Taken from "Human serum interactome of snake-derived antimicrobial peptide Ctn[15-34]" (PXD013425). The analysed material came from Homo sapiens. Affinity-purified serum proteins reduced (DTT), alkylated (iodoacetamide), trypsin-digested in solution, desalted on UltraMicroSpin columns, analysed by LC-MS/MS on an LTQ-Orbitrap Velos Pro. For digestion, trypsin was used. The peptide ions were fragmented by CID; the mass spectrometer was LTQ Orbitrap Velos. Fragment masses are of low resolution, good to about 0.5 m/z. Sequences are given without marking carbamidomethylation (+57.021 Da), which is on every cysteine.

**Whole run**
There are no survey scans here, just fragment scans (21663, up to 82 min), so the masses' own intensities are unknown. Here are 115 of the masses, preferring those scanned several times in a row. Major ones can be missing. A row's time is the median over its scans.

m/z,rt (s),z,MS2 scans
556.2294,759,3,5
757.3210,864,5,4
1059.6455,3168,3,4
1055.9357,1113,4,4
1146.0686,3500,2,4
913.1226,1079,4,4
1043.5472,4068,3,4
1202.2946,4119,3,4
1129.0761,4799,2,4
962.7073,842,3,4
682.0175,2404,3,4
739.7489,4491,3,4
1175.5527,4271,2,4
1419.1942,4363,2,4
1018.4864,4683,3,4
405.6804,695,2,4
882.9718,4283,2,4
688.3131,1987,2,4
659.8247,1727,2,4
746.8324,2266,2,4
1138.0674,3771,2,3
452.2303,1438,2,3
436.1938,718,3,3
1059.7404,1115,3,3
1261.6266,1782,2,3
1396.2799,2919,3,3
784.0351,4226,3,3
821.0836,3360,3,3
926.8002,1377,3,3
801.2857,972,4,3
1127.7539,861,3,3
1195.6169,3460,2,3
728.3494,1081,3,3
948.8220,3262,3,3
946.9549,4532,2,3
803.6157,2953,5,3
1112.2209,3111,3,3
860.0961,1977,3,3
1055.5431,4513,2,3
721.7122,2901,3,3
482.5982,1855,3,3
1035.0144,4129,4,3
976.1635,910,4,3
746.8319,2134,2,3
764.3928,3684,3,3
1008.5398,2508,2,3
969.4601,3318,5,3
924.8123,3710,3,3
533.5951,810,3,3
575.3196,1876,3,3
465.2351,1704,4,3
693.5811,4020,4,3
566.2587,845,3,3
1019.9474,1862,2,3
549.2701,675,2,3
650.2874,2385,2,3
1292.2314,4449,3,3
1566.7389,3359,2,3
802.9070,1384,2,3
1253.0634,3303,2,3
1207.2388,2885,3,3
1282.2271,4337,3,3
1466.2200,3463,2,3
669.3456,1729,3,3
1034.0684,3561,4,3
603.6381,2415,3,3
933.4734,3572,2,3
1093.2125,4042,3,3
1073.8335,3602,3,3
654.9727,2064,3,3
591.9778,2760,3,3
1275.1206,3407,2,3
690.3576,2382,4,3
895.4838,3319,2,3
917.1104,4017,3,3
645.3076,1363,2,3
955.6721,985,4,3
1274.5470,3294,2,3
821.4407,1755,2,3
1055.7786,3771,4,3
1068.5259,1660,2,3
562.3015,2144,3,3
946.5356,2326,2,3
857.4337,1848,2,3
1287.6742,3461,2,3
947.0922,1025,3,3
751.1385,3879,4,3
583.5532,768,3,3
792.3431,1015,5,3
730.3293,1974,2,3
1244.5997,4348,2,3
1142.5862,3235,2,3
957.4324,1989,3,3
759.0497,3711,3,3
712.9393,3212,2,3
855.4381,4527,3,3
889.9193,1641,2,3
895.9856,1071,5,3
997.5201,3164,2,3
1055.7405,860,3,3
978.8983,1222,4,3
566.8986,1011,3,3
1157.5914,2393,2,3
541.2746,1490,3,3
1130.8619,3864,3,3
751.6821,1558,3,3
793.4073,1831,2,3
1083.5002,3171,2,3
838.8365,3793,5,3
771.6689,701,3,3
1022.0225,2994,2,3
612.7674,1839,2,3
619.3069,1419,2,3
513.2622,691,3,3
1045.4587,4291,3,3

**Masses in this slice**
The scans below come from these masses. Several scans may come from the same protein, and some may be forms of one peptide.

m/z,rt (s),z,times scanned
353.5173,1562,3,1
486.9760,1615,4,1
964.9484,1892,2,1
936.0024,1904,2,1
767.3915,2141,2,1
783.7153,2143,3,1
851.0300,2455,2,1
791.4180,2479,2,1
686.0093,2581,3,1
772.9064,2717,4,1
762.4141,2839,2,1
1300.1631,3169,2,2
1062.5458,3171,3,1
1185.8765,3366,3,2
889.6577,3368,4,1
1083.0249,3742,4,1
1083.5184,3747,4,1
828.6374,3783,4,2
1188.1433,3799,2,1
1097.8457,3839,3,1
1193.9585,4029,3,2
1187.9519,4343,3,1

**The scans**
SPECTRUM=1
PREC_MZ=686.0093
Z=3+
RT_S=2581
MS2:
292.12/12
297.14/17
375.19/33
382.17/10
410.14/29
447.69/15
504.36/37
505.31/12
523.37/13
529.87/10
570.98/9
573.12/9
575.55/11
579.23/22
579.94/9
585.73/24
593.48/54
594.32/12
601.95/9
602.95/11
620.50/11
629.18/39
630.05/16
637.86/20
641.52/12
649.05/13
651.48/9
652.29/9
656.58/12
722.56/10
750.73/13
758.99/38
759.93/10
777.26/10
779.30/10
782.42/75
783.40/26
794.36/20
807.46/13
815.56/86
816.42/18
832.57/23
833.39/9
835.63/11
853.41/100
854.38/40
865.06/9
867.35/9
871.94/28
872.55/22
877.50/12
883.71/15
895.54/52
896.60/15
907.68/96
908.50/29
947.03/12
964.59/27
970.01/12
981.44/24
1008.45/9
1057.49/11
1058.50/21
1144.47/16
Peaks accounted for:
y3	375.19
y4	504.36
y6	782.42
y7	853.41
y8	981.44
y9	1144.47
y12++	758.99
y13++	815.56
y14++	871.94
y15++	907.68
y16++	964.59
b3-NH3	297.14
b9-H2O	1057.49
b10-H2O++	593.48
b14-H2O++	832.57
y4 13C	505.31
y7 13C	854.38
Ranking: {"QNALLRSEYQADYESLR": "99%"}
From: Apolipoprotein B-100 (APOB, P04114)

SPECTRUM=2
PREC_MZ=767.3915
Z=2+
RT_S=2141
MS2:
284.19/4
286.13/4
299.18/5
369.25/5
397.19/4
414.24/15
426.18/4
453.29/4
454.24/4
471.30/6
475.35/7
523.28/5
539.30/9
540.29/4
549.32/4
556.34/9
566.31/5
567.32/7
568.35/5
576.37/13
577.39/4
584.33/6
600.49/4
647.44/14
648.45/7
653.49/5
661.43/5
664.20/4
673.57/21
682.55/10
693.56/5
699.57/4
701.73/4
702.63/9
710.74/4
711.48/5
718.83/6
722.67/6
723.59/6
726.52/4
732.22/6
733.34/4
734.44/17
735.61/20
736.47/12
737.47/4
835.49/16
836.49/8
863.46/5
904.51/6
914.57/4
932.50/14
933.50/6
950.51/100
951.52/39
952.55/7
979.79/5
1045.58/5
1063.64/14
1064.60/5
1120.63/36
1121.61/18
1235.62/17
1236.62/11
Peaks accounted for:
y4	475.35
y5	576.37
y6	647.44
y7	734.44
y8	835.49
y9	950.51
y10	1063.64
y11	1120.63
y12	1235.62
y13++	682.55
b3	299.18
b4	414.24
b5	471.30
b6	584.33
y9-H2O	932.50
y10-H2O	1045.58
y13-H2O++	673.57
b4-NH3	397.19
b5-H2O	453.29
b6-H2O	566.31
b6-NH3	567.32
a6	556.34
y5 13C	577.39
y6 13C	648.45
y8 13C	836.49
y9 13C	951.52
y10 13C	1064.60
y11 13C	1121.61
y12 13C	1236.62
Ranking: {"IGQDGIS[+27.9949]TSATTNLK": "75%", "IGQDGIST[+27.9949]SATTNLK": "15%"}
From: Apolipoprotein B-100 (APOB, P04114)

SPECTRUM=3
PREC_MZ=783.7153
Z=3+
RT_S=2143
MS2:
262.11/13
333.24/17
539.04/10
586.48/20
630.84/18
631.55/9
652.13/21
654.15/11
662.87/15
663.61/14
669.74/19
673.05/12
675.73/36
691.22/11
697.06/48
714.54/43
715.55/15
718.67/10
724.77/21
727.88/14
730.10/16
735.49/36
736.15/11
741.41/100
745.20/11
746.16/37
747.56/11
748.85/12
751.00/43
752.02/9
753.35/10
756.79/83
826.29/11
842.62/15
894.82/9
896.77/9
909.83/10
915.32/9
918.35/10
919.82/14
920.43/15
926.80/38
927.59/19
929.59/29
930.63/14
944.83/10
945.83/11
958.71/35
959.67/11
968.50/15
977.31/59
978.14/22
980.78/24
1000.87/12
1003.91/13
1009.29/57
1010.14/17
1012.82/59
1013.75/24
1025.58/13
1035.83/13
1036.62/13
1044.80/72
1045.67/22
Peaks accounted for:
y5	586.48
y6	714.54
y7	842.62
y8	929.59
y9++	539.04
y11++	662.87
y15++	915.32
y16++	958.71
y17++	1009.29
y18++	1044.80
y18+++	697.06
b2	262.11
b3	333.24
b9	1025.58
y6 13C	715.55
y8 13C	930.63
Ranking: {"NFATSNKM[+15.9949]DM[+15.9949]TFSKQNALLR": "99%"}
From: Apolipoprotein B-100 (APOB, P04114)

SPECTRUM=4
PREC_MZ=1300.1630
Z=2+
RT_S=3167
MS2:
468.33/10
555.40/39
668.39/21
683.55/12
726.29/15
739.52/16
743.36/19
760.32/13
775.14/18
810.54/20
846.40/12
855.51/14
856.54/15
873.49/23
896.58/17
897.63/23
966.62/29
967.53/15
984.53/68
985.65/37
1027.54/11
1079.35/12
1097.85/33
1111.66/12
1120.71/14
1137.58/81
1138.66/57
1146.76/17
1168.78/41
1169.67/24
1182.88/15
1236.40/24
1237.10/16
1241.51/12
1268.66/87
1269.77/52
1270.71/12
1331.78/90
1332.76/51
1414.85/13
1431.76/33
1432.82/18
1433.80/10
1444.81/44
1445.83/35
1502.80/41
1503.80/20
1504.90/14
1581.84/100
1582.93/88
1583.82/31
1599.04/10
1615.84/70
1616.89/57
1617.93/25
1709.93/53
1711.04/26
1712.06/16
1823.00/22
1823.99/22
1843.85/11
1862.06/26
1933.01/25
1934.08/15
Peaks accounted for:
y4	468.33
y5	555.40
y6	668.39
y7	739.52
y8	810.54
y9	897.63
y10	984.53
y12	1168.78
y13	1331.78
y14	1444.81
y15	1581.84
y16	1709.93
y16++	855.51
y17	1823.00
y22++	1236.40
b11	1268.66
b12	1431.76
b13	1502.80
b14	1615.84
b7-NH3	760.32
b8-NH3	873.49
b10-H2O	1137.58
b17-NH3	1843.85
b18++ or y10-H2O	966.62
y10 13C	985.65
b10-H2O 13C	1138.66
y12 13C	1169.67
b11 13C	1269.77
y13 13C	1332.76
b12 13C	1432.82
y14 13C	1445.83
b13 13C	1503.80
y15 13C	1582.93
b14 13C	1616.89
y16 13C	1711.04
y17 13C	1823.99
Ranking: {"GAYQNNEIKHIYAISSAALSASYK": "99%"}
From: Apolipoprotein B-100 (APOB, P04114)

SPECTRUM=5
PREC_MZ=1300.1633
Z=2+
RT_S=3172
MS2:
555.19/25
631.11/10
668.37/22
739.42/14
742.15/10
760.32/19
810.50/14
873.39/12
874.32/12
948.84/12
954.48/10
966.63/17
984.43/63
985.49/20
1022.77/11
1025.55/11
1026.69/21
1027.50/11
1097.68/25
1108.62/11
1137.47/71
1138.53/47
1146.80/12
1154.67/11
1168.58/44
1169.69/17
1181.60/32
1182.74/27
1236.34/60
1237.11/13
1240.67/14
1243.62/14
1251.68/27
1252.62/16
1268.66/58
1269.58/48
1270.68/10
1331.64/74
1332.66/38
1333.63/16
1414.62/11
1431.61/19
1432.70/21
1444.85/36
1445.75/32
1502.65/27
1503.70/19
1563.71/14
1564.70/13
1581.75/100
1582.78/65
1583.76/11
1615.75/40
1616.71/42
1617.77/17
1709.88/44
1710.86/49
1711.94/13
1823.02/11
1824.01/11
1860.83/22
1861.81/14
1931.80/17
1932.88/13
Same precursor as scan 4 and at about the same time. Recurring here: scan 4's y10, y12, y13, y14, y15, y16, y17 and y22++.
Peaks accounted for:
y5	555.19
y6	668.37
y7	739.42
y8	810.50
y10	984.43
y11	1097.68
y12	1168.58
y13	1331.64
y14	1444.85
y15	1581.75
y16	1709.88
y17	1823.02
y21++	1154.67
y22++	1236.34
b11	1268.66
b12	1431.61
b13	1502.65
b14	1615.75
b17	1860.83
b18	1931.80
b18++	966.63
b6-NH3	631.11
b7-NH3	760.32
b8-NH3	873.39
b10-H2O	1137.47
b11-NH3	1251.68
b12-NH3	1414.62
a11	1240.67
y10 13C	985.49
b10-H2O 13C	1138.53
y12 13C	1169.69
b11-NH3 13C	1252.62
b11 13C	1269.58
y13 13C	1332.66
b12 13C	1432.70
y14 13C	1445.75
b13 13C	1503.70
y15 13C	1582.78
b14 13C	1616.71
y16 13C	1710.86
y17 13C	1824.01
b17 13C	1861.81
b18 13C	1932.88
Ranking: {"GAYQNNEIKHIYAISSAALSASYK": "99%"}
From: Apolipoprotein B-100 (APOB, P04114)

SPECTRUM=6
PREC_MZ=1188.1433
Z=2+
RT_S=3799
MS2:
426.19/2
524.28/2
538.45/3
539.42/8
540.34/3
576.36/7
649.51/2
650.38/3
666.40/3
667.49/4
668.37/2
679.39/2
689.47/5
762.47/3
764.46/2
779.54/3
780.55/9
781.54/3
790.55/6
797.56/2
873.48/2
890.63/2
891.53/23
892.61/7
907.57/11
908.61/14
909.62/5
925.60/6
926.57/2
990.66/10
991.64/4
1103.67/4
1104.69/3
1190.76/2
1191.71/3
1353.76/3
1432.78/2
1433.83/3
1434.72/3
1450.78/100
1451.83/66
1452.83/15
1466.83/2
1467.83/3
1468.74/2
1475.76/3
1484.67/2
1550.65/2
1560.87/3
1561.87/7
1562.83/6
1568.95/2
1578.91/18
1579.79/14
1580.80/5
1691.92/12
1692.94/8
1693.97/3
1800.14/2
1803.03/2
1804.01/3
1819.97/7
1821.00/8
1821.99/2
Peaks accounted for:
y5	576.36
y6	689.47
y7	790.55
y8	891.53
y9	990.66
y10	1103.67
y11	1190.76
y12	1353.76
y13	1450.78
y14	1578.91
y15	1691.92
y16	1819.97
b7	797.56
b8	925.60
b16	1800.14
y8-H2O	873.48
y13-H2O	1432.78
y13-NH3	1433.83
y14-H2O	1560.87
y14-NH3	1561.87
y16-NH3	1803.03
b4-NH3	426.19
b5-H2O	538.45
b5-NH3	539.42
b6-H2O	666.40
b6-NH3	667.49
b7-H2O	779.54
b7-NH3	780.55
b8-H2O	907.57
b8-NH3	908.61
b13-H2O	1466.83
b13-NH3	1467.83
b14-NH3	1568.95
b5-NH3 13C	540.34
b6-NH3 13C	668.37
b7-NH3 13C	781.54
y8 13C	892.61
b8-NH3 13C	909.62
b8 13C	926.57
y9 13C	991.64
y10 13C	1104.69
y13-NH3 13C	1434.72
y13 13C	1451.83
b13-NH3 13C	1468.74
y14-NH3 13C	1562.83
y14 13C	1579.79
y15 13C	1692.94
y16-NH3 13C	1804.01
y16 13C	1821.00
Ranking: {"QTVNLQLQPYSLVTTLNSDLK": "99%"}
From: Apolipoprotein B-100 (APOB, P04114)

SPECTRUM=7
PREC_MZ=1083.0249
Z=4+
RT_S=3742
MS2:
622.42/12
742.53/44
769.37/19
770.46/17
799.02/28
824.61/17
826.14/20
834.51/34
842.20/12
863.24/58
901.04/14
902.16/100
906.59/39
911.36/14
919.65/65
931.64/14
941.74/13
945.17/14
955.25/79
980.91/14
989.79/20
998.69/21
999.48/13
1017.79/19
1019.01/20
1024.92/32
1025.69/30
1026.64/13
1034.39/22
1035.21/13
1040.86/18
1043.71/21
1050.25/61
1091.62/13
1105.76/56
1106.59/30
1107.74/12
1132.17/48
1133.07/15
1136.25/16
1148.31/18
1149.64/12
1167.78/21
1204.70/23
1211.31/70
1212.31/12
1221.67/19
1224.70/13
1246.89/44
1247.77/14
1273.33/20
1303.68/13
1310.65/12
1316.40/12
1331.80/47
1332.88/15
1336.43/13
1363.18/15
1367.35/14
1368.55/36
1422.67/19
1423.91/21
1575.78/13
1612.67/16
Peaks accounted for:
y5	622.42
y6	769.37
y7	906.59
y12	1422.67
y15++	901.04
y19++	1132.17
y20++	1167.78
y21++	1211.31
y22++	1246.89
y24++	1331.80
y25++	1367.35
y26++	1423.91
b12	1368.55
b13++	742.53
b14++	799.02
b15++	834.51
b16++	863.24
b17++	919.65
b18++	955.25
b19++	998.69
b20++	1034.39
b22++	1148.31
b30++	1612.67
y10 or b23++	1221.67
Ranking: {"VQGVEFSHRLNTDIAGLASAIDM[+15.9949]STNYNSDSLHFSNVFR": "99%"}
From: Apolipoprotein B-100 (APOB, P04114)

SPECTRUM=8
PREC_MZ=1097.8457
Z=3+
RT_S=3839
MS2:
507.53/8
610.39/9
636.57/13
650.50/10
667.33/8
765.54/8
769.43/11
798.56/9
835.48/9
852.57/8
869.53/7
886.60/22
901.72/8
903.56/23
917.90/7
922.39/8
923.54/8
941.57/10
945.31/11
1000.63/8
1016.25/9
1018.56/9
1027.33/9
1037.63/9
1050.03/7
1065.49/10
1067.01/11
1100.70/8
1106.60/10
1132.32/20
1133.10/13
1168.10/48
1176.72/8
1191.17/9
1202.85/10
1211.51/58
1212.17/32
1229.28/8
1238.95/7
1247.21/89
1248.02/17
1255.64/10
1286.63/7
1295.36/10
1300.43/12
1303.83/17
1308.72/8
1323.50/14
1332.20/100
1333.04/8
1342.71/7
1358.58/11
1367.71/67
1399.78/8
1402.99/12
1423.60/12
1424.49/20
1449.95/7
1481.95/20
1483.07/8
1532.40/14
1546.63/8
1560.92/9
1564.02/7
Peaks accounted for:
y6	769.43
y9	1106.60
y11	1308.72
y12	1423.60
y15++	901.72
y16++	945.31
y17++	1018.56
y20++	1168.10
y21++	1211.51
y22++	1247.21
y23++	1303.83
y24++	1332.20
y25++	1367.71
y26++	1424.49
y27++	1481.95
y28++	1532.40
b8	798.56
b9	869.53
b13	1255.64
b6-H2O	610.39
b7-H2O	667.33
b9-NH3	852.57
Ranking: {"LNTDIAGLASAIDM[+15.9949]STNYN[+0.9840]SDSLHFSNVFR isolated at M+1": "65%", "LNTDIAGLASAIDM[+15.9949]STN[+0.9840]YNSDSLHFSNVFR isolated at M+1": "20%"}
From: Apolipoprotein B-100 (APOB, P04114)

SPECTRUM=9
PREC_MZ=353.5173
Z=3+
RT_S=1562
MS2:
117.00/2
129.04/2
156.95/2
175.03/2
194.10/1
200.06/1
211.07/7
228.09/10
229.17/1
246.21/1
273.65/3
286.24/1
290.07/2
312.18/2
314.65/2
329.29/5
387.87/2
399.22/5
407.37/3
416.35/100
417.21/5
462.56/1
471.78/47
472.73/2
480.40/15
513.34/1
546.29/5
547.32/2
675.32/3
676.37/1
Peaks accounted for:
y2	312.18
y3	399.22
y4	546.29
y4++	273.65
y5	675.32
y6++	387.87
y7++	416.35
y8++	480.40
b2	228.09
y5-H2O++	329.29
y7-H2O++	407.37
b2-NH3	211.07
y4 13C	547.32
y5 13C	676.37
Ranking: {"VQGVEFSHR": "99%"}
From: Apolipoprotein B-100 (APOB, P04114)

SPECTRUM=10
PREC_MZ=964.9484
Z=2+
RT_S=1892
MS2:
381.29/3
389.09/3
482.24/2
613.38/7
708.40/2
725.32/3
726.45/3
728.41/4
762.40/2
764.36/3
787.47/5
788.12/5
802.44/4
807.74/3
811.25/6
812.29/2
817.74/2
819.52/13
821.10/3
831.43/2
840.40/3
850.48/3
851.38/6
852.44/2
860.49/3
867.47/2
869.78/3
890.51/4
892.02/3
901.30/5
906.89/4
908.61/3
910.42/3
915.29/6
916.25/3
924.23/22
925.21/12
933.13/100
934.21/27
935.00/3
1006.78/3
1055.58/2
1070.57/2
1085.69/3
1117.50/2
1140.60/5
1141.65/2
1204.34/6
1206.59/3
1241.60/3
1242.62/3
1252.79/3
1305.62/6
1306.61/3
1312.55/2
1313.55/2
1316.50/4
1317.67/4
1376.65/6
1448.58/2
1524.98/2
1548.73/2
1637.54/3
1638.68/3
Peaks accounted for:
y3	381.29
y4	482.24
y5	613.38
y6	728.41
y9	1117.50
y11	1305.62
y12	1376.65
y13++	762.40
y14++	819.52
b6	725.32
b11	1316.50
b13	1548.73
b6-NH3	708.40
y11 13C	1306.61
b11 13C	1317.67
Ranking: {"YKNFATSNKM[+15.9949]DMTFSK": "99%"}
From: Apolipoprotein B-100 (APOB, P04114)

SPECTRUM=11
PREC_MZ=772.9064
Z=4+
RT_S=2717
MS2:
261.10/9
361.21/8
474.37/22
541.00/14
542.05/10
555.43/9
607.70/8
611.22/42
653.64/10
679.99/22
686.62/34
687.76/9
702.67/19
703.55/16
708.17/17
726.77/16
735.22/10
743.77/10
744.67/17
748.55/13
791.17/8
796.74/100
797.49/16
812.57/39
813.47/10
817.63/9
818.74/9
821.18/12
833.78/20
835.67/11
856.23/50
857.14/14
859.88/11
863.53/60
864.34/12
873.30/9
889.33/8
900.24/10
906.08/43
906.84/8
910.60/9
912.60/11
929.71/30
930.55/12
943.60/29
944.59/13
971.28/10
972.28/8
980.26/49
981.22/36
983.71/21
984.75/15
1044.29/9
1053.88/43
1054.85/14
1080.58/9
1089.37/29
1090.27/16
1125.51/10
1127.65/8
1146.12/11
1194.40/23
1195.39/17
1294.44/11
Peaks accounted for:
y3	361.21
y4	474.37
y5	611.22
y6	748.55
y7	835.67
y10	1080.58
y10++	541.00
y12++	686.62
y14++	812.57
y15++	856.23
y16++	929.71
y17++	980.26
y18++	1053.88
y19++	1089.37
y19+++	726.77
y21++	1194.40
y21+++	796.74
y23++	1294.44
y23+++	863.53
y24+++	906.08
b2	261.10
b8	912.60
b9	983.71
b15++	859.88
b20++	1127.65
b5-H2O	555.43
b11-H2O++	607.70
b25+++ or y25+++	943.60
b9 13C	984.75
Ranking: {"FLLKAEPLAFTFSHDYKGSTSHHLVSR": "99%"}
From: Apolipoprotein B-100 (APOB, P04114)

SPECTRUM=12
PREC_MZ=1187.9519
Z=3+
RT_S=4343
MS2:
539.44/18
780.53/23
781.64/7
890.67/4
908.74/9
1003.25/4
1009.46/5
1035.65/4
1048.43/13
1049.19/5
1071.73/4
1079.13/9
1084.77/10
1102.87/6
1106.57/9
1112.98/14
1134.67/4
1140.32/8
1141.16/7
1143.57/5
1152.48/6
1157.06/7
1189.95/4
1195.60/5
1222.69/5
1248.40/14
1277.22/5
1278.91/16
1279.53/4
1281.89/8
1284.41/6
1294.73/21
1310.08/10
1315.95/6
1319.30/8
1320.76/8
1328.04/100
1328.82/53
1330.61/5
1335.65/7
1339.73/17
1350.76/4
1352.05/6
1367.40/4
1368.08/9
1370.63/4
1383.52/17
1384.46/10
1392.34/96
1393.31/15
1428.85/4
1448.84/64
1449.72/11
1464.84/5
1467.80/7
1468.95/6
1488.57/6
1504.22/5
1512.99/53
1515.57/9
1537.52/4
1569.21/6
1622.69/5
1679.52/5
Peaks accounted for:
y11	1222.69
y19++	1048.43
y23++	1279.53
y24++	1328.04
b5	539.44
b7	780.53
b8	908.74
b13	1467.80
b20++	1106.57
b27++	1515.57
b7 13C	781.64
b13 13C	1468.95
Ranking: {"[-17.0265]-QTVNLQLQPYSLVTTLNSDLKYNALDLTNNGK": "90%"}
From: Apolipoprotein B-100 (APOB, P04114)

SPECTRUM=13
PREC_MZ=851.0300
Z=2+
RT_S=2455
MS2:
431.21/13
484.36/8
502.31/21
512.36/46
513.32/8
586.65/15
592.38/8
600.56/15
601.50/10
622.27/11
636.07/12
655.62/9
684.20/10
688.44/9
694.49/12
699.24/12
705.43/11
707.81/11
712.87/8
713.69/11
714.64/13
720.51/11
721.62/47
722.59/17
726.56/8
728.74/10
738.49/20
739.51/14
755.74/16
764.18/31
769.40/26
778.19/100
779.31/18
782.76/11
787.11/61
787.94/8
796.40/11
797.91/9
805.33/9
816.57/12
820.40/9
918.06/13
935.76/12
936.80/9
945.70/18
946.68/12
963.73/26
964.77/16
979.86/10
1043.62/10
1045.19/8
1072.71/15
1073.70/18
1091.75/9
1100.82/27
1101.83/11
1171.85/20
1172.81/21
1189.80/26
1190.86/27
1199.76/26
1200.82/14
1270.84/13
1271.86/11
Peaks accounted for:
y4	431.21
y5	502.31
y7	738.49
y11	1189.80
b4	512.36
b8	963.73
b9	1100.82
b10	1199.76
b11	1270.84
b13++	721.62
b14++	778.19
y11-NH3	1172.81
b5-NH3	592.38
b6-NH3	705.43
b8-H2O	945.70
a6	694.49
a4 or y5-H2O	484.36
b4 13C	513.32
b8 13C	964.77
b9 13C	1101.83
b10 13C	1200.82
b11 13C	1271.86
Ranking: {"LRLEPLKLHVAGNLK": "99%"}
From: Apolipoprotein B-100 (APOB, P04114)

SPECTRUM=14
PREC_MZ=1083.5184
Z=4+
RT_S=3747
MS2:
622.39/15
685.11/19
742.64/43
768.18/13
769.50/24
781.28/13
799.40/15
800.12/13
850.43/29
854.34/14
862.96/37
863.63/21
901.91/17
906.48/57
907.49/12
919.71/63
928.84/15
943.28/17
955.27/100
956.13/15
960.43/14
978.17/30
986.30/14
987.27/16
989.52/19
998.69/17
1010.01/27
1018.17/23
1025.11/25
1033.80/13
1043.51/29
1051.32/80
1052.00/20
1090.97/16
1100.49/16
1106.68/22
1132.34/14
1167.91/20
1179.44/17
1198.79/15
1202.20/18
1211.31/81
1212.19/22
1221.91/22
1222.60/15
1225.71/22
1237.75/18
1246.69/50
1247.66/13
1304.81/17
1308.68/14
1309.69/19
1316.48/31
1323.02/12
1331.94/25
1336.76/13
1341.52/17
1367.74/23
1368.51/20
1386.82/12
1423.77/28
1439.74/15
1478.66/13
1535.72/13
Peaks accounted for:
y5	622.39
y6	769.50
y7	906.48
y9	1106.68
y11	1308.68
y12	1423.77
y21++	1211.31
y25++	1367.74
b12++	685.11
b13++	742.64
b16++	862.96
b17++	919.71
b18++	955.27
b19++	998.69
b21++	1090.97
b23++	1221.91
b20-H2O++	1025.11
y7 13C	907.49
Ranking: {"VQGVEFSHRLNTDIAGLASAIDM[+15.9949]STNYN[+0.9840]SDSLHFSNVFR isolated at M+1": "65%", "VQGVEFSHRLN[+0.9840]TDIAGLASAIDM[+15.9949]STNYNSDSLHFSNVFR isolated at M+1": "20%"}
From: Apolipoprotein B-100 (APOB, P04114)

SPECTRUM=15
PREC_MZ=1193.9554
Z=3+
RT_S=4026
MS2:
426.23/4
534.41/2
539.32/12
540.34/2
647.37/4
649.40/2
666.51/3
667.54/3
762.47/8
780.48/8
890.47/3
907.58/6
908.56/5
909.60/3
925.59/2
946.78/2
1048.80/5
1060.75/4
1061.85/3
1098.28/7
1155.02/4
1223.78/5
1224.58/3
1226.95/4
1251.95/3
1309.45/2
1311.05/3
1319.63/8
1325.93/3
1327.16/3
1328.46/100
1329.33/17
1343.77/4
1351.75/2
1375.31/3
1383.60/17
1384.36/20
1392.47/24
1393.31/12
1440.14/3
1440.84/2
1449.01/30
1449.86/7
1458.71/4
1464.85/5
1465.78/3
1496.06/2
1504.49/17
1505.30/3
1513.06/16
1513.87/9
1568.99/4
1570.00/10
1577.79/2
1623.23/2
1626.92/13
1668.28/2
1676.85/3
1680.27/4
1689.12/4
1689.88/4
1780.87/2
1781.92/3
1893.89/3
Relative to scan 6, this peptide measures about 1204.57 Da heavier. Shared peaks include scan 6's b8. Shifted by that mass: that scan's y5 to 1780.87 (y16 here), y6 to 1893.89 (y17 here).
Peaks accounted for:
y5	534.41
y6	647.37
y7	762.47
y10	1060.75
y11	1223.78
y12	1351.75
y13	1464.85
y16	1780.87
y17	1893.89
y19++	1048.80
y20++	1098.28
y21++	1155.02
y24++	1328.46
y25++	1392.47
y26++	1449.01
y27++	1513.06
b8	925.59
b30++	1689.12
b4-NH3	426.23
b5-NH3	539.32
b6-H2O	666.51
b7-NH3	780.48
b8-H2O	907.58
b14-NH3	1568.99
y24-H2O++ or y24-NH3++	1319.63
y25-H2O++ or y25-NH3++	1383.60
b5-NH3 13C	540.34
y10 13C	1061.85
y11 13C	1224.58
y13 13C	1465.78
Ranking: {"QTVNLQLQPYSLVTTLNSDLKYNALDLTNN[+0.9840]GK": "85%", "QTVNLQLQPYSLVTTLNSDLKYNALDLTN[+0.9840]NGK": "10%"}
From: Apolipoprotein B-100 (APOB, P04114)

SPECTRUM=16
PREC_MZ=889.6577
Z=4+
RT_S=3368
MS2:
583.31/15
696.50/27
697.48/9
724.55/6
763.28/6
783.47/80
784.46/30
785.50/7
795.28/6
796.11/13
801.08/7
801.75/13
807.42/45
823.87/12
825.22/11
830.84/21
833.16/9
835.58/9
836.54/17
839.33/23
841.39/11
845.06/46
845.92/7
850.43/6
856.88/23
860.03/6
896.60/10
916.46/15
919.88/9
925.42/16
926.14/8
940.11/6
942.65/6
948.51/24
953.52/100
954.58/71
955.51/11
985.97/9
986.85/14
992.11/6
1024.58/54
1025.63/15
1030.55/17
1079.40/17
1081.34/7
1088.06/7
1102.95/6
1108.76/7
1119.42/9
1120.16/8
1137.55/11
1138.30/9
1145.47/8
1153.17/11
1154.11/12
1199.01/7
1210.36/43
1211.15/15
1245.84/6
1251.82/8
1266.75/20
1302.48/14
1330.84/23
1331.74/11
Peaks accounted for:
y5	583.31
y7	783.47
y8	896.60
y9	953.52
y10	1024.58
y12	1251.82
y25+++	926.14
b20++	1153.17
b21++	1210.36
b21+++	807.42
b22++	1266.75
b22+++	845.06
b24++	1330.84
b7-H2O	763.28
b8-H2O	850.43
y11 or b31+++	1137.55
y7 13C	784.46
y9 13C	954.58
y10 13C	1025.63
Ranking: {"LSNDM[+15.9949]M[+15.9949]GSYAEMKFDHTNSLNIAGLSLDFSSK": "30%", "LSNDMM[+15.9949]GSYAEM[+15.9949]KFDHTNSLNIAGLSLDFSSK": "30%", "LSNDM[+15.9949]MGSYAEM[+15.9949]KFDHTNSLNIAGLSLDFSSK": "30%"}
From: Apolipoprotein B-100 (APOB, P04114)

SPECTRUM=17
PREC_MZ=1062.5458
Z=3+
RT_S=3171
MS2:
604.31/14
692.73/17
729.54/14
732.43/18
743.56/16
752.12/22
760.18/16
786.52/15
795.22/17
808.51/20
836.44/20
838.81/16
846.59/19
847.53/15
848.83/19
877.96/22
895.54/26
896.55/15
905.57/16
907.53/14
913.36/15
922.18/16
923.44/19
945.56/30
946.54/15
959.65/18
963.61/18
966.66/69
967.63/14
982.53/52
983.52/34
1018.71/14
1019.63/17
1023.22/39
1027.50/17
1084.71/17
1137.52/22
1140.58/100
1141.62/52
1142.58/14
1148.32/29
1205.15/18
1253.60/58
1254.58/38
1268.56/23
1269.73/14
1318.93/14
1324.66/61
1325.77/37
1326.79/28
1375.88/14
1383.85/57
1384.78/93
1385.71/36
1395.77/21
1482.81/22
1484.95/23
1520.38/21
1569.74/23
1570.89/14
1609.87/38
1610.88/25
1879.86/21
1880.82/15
Peaks accounted for: none
Ranking: no reliable match

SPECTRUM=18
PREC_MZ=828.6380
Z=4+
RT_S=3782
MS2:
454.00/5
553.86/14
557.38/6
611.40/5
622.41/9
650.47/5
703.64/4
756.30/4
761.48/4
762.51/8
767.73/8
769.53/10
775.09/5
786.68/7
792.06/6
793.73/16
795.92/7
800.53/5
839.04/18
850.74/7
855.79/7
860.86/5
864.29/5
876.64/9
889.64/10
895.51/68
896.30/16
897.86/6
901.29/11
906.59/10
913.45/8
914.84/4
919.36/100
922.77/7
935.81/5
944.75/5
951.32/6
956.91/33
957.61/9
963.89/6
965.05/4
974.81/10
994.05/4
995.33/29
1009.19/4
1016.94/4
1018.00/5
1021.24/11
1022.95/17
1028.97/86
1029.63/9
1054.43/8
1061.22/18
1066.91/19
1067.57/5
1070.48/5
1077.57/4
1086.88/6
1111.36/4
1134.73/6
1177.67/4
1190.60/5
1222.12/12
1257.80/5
Compared with scan 7, the neutral mass is about 1017.55 Da lighter. Recurring here: scan 7's y5, y6, y7 and y15++.
Peaks accounted for:
y5	622.41
y6	769.53
y7	906.59
y9++	553.86
y13++	793.73
y15++	901.29
y16++	944.75
y17++	1018.00
y19+++	762.51
y21++	1222.12
y22++	1257.80
y22+++	839.04
y23+++	876.64
y24+++	895.51
y25+++	919.36
y26+++	956.91
y27+++	995.33
y28+++	1028.97
b5	557.38
y7-NH3 or y24-H2O+++	889.64
Ranking: {"LNTDIAGLASAIDM[+15.9949]STNYNSDSLHFSNVFR + a sodium ion in place of a proton (+21.982 Da) (site open)": "90%"}
From: Apolipoprotein B-100 (APOB, P04114)

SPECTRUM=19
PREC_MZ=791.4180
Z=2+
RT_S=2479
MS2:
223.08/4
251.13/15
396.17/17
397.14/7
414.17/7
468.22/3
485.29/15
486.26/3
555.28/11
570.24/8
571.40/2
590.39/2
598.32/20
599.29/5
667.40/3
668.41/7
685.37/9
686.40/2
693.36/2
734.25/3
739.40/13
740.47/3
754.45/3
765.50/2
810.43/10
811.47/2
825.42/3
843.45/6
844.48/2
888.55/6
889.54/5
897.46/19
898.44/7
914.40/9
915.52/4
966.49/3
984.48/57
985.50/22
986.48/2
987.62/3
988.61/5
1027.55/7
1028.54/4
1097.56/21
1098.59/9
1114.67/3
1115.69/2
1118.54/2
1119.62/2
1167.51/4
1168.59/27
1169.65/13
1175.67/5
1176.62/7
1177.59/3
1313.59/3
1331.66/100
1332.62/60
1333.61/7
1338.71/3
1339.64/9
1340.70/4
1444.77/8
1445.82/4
Relative to scan 4, this peptide measures about 1017.49 Da lighter. The peaks in common include that scan's y6, y7, y8, y9, y10, y12, y13 and y14. Moved by the same mass: scan 4's b11 to 251.13 (b2 here), b12 to 414.17 (b3 here), b13 to 485.29 (b4 here), b14 to 598.32 (b5 here).
Peaks accounted for:
y4	468.22
y5	555.28
y6	668.41
y7	739.40
y8	810.43
y9	897.46
y10	984.48
y11	1097.56
y12	1168.59
y13	1331.66
y14	1444.77
b2	251.13
b3	414.17
b4	485.29
b5	598.32
b6	685.37
b8	843.45
b9	914.40
b10	1027.55
b11	1114.67
y10-H2O	966.49
y13-H2O	1313.59
b3-H2O	396.17
b6-H2O	667.40
b7-H2O	754.45
b8-H2O	825.42
b12-H2O	1167.51
a2	223.08
a5	570.24
b4 13C	486.26
b5 13C	599.29
b6 13C	686.40
y7 13C	740.47
y8 13C	811.47
b8 13C	844.48
y9 13C	898.44
b9 13C	915.52
y10 13C	985.50
b10 13C	1028.54
y11 13C	1098.59
b11 13C	1115.69
y12 13C	1169.65
y13 13C	1332.62
y14 13C	1445.82
Ranking: {"HIYAISSAALSASYK": "99%"}
From: Apolipoprotein B-100 (APOB, P04114)

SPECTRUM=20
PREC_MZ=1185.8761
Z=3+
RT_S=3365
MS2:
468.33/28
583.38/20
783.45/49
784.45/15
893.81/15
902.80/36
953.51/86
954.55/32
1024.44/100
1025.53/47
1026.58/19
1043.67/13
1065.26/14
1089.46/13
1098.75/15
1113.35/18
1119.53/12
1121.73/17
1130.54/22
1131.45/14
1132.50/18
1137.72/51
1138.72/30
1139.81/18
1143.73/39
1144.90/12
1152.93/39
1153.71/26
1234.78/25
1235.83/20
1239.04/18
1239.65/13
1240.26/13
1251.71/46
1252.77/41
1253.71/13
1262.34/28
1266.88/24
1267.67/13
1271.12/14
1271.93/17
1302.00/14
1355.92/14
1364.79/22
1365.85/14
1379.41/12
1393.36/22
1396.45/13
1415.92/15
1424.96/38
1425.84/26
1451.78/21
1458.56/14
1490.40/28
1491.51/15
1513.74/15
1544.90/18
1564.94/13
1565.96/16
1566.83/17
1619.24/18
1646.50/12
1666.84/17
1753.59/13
Peaks accounted for:
y4	468.33
y5	583.38
y7	783.45
y9	953.51
y10	1024.44
y11	1137.72
y12	1251.71
y13	1364.79
y14	1451.78
y15	1565.96
y16	1666.84
y17++	902.80
y23++	1271.12
y25++	1396.45
y26++	1424.96
y27++	1490.40
b20++	1152.93
b22++	1266.88
b23++	1302.00
b28++	1544.90
y23-H2O++	1262.34
y7 13C	784.45
y9 13C	954.55
y10 13C	1025.53
y11 13C	1138.72
y12 13C	1252.77
y13 13C	1365.85
y15 13C	1566.83
Ranking: {"LSNDM[+15.9949]MGSYAEM[+15.9949]KFDHTNSLNIAGLSLDFSSK": "50%", "LSNDMM[+15.9949]GSYAEM[+15.9949]KFDHTNSLNIAGLSLDFSSK": "45%"}
From: Apolipoprotein B-100 (APOB, P04114)

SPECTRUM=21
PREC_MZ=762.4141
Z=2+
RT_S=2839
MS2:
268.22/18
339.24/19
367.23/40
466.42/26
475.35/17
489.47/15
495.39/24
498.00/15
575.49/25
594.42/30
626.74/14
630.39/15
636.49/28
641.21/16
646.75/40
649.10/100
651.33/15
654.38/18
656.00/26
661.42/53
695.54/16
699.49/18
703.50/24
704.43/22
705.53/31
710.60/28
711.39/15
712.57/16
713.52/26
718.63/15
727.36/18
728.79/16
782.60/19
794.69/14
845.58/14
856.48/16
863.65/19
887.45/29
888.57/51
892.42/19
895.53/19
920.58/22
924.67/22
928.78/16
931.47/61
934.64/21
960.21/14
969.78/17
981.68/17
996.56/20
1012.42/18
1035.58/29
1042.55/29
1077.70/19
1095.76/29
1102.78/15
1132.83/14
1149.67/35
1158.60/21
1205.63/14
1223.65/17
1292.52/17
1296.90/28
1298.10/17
Peaks accounted for:
y6	661.42
y8	888.57
y9	1035.58
y10	1149.67
y10++	575.49
y11++	649.10
y12++	705.53
b5	636.49
b7	863.65
b7-H2O	845.58
Ranking: {"NIFNFKVSQEGLK": "99%"}
From: Apolipoprotein B-100 (APOB, P04114)

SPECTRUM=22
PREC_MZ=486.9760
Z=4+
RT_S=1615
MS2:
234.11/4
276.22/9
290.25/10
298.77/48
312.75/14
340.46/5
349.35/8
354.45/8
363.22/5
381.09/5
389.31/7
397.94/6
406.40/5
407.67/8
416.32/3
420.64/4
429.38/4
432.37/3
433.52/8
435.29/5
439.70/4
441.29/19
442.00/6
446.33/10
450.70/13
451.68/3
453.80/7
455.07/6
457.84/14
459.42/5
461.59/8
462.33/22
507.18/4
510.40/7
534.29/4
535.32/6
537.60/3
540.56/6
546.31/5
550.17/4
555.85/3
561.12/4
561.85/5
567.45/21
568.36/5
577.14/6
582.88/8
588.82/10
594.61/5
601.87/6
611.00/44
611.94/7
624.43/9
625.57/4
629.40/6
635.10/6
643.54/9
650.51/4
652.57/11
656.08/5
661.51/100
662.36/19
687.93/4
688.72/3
Peaks accounted for:
y2	234.11
y5	629.40
y7++	446.33
y9++	567.45
y10++	611.00
y11++	661.51
y11+++	441.29
b5	624.43
b5++	312.75
b5 13C	625.57
Ranking: {"YKNFATSNKM[+15.9949]DM[+15.9949]TFSK": "99%"}
From: Apolipoprotein B-100 (APOB, P04114)

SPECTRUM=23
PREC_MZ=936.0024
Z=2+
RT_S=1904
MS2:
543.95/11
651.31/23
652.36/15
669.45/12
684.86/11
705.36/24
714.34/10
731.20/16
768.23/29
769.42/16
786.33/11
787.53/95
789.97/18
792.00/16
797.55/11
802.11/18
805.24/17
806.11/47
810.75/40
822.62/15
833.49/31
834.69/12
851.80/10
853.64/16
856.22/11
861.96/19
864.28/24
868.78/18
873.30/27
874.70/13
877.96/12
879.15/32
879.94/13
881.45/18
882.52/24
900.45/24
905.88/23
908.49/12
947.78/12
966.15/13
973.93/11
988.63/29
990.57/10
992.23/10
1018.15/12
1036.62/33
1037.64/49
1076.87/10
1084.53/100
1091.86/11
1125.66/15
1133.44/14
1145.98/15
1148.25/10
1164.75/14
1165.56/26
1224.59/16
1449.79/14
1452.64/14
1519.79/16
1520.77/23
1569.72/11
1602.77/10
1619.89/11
Peaks accounted for:
y7	908.49
y9	1036.62
y10	1164.75
y13	1449.79
y14	1520.77
y15	1619.89
y15++	810.75
y16++	879.15
b11	1125.66
b15++	806.11
y15-NH3	1602.77
Ranking: {"LHVAGN[+0.9840]LKGAYQNNEIK isolated at M+1": "15%", "LHVAGNLKGAYQN[+0.9840]NEIK isolated at M+1": "10%", "LHVAGNLKGAYQNN[+0.9840]EIK isolated at M+1": "10%", "LHVAGNLKGAYQ[+0.9840]NNEIK isolated at M+1": "5%"}
From: Apolipoprotein B-100 (APOB, P04114), if the peptide is right

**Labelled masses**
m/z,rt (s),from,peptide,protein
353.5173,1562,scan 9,VQGVEFSHR,APOB
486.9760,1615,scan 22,YKNFATSNKM[+15.9949]DM[+15.9949]TFSK,APOB
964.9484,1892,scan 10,YKNFATSNKM[+15.9949]DMTFSK,APOB
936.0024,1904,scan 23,LHVAGN[+0.9840]LKGAYQNNEIK isolated at M+1 (only a guess),"APOB, if the peptide is right"
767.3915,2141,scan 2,IGQDGIS[+27.9949]TSATTNLK (site uncertain),APOB
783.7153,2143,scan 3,NFATSNKM[+15.9949]DM[+15.9949]TFSKQNALLR,APOB
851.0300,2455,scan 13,LRLEPLKLHVAGNLK,APOB
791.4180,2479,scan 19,HIYAISSAALSASYK,APOB
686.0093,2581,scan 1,QNALLRSEYQADYESLR,APOB
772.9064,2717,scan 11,FLLKAEPLAFTFSHDYKGSTSHHLVSR,APOB
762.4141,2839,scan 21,NIFNFKVSQEGLK,APOB
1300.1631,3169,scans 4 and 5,GAYQNNEIKHIYAISSAALSASYK,APOB
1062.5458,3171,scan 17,unknown,-
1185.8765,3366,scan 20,LSNDM[+15.9949]MGSYAEM[+15.9949]KFDHTNSLNIAGLSLDFSSK (site uncertain),APOB
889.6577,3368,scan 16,LSNDM[+15.9949]M[+15.9949]GSYAEMKFDHTNSLNIAGLSLDFSSK (site uncertain),APOB
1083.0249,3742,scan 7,VQGVEFSHRLNTDIAGLASAIDM[+15.9949]STNYNSDSLHFSNVFR,APOB
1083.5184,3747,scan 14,VQGVEFSHRLNTDIAGLASAIDM[+15.9949]STNYN[+0.9840]SDSLHFSNVFR isolated at M+1 (uncertain),APOB
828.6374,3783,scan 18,LNTDIAGLASAIDM[+15.9949]STNYNSDSLHFSNVFR with a sodium ion in place of a proton (+21.982 Da) (unlocalised),APOB
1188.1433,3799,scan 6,QTVNLQLQPYSLVTTLNSDLK,APOB
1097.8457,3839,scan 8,LNTDIAGLASAIDM[+15.9949]STNYN[+0.9840]SDSLHFSNVFR isolated at M+1 (uncertain),APOB
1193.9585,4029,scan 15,QTVNLQLQPYSLVTTLNSDLKYNALDLTNN[+0.9840]GK (site uncertain),APOB
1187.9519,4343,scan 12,[-17.0265]-QTVNLQLQPYSLVTTLNSDLKYNALDLTNNGK,APOB

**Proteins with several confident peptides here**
- Scans 1, 2, 3, 4, 5, 6, 7, 8, 9, 10, 11, 12, 13, 14, 15, 16, 18, 19, 20, 21 and 22: 15 peptides of Apolipoprotein B-100 (APOB, P04114). These scans cover residues 1578-1610, 1647-1661, 1725-1769, 1782-1852, 1859-1897 and 1931-1957 of its 4563 residues. Scan 23 may belong here too.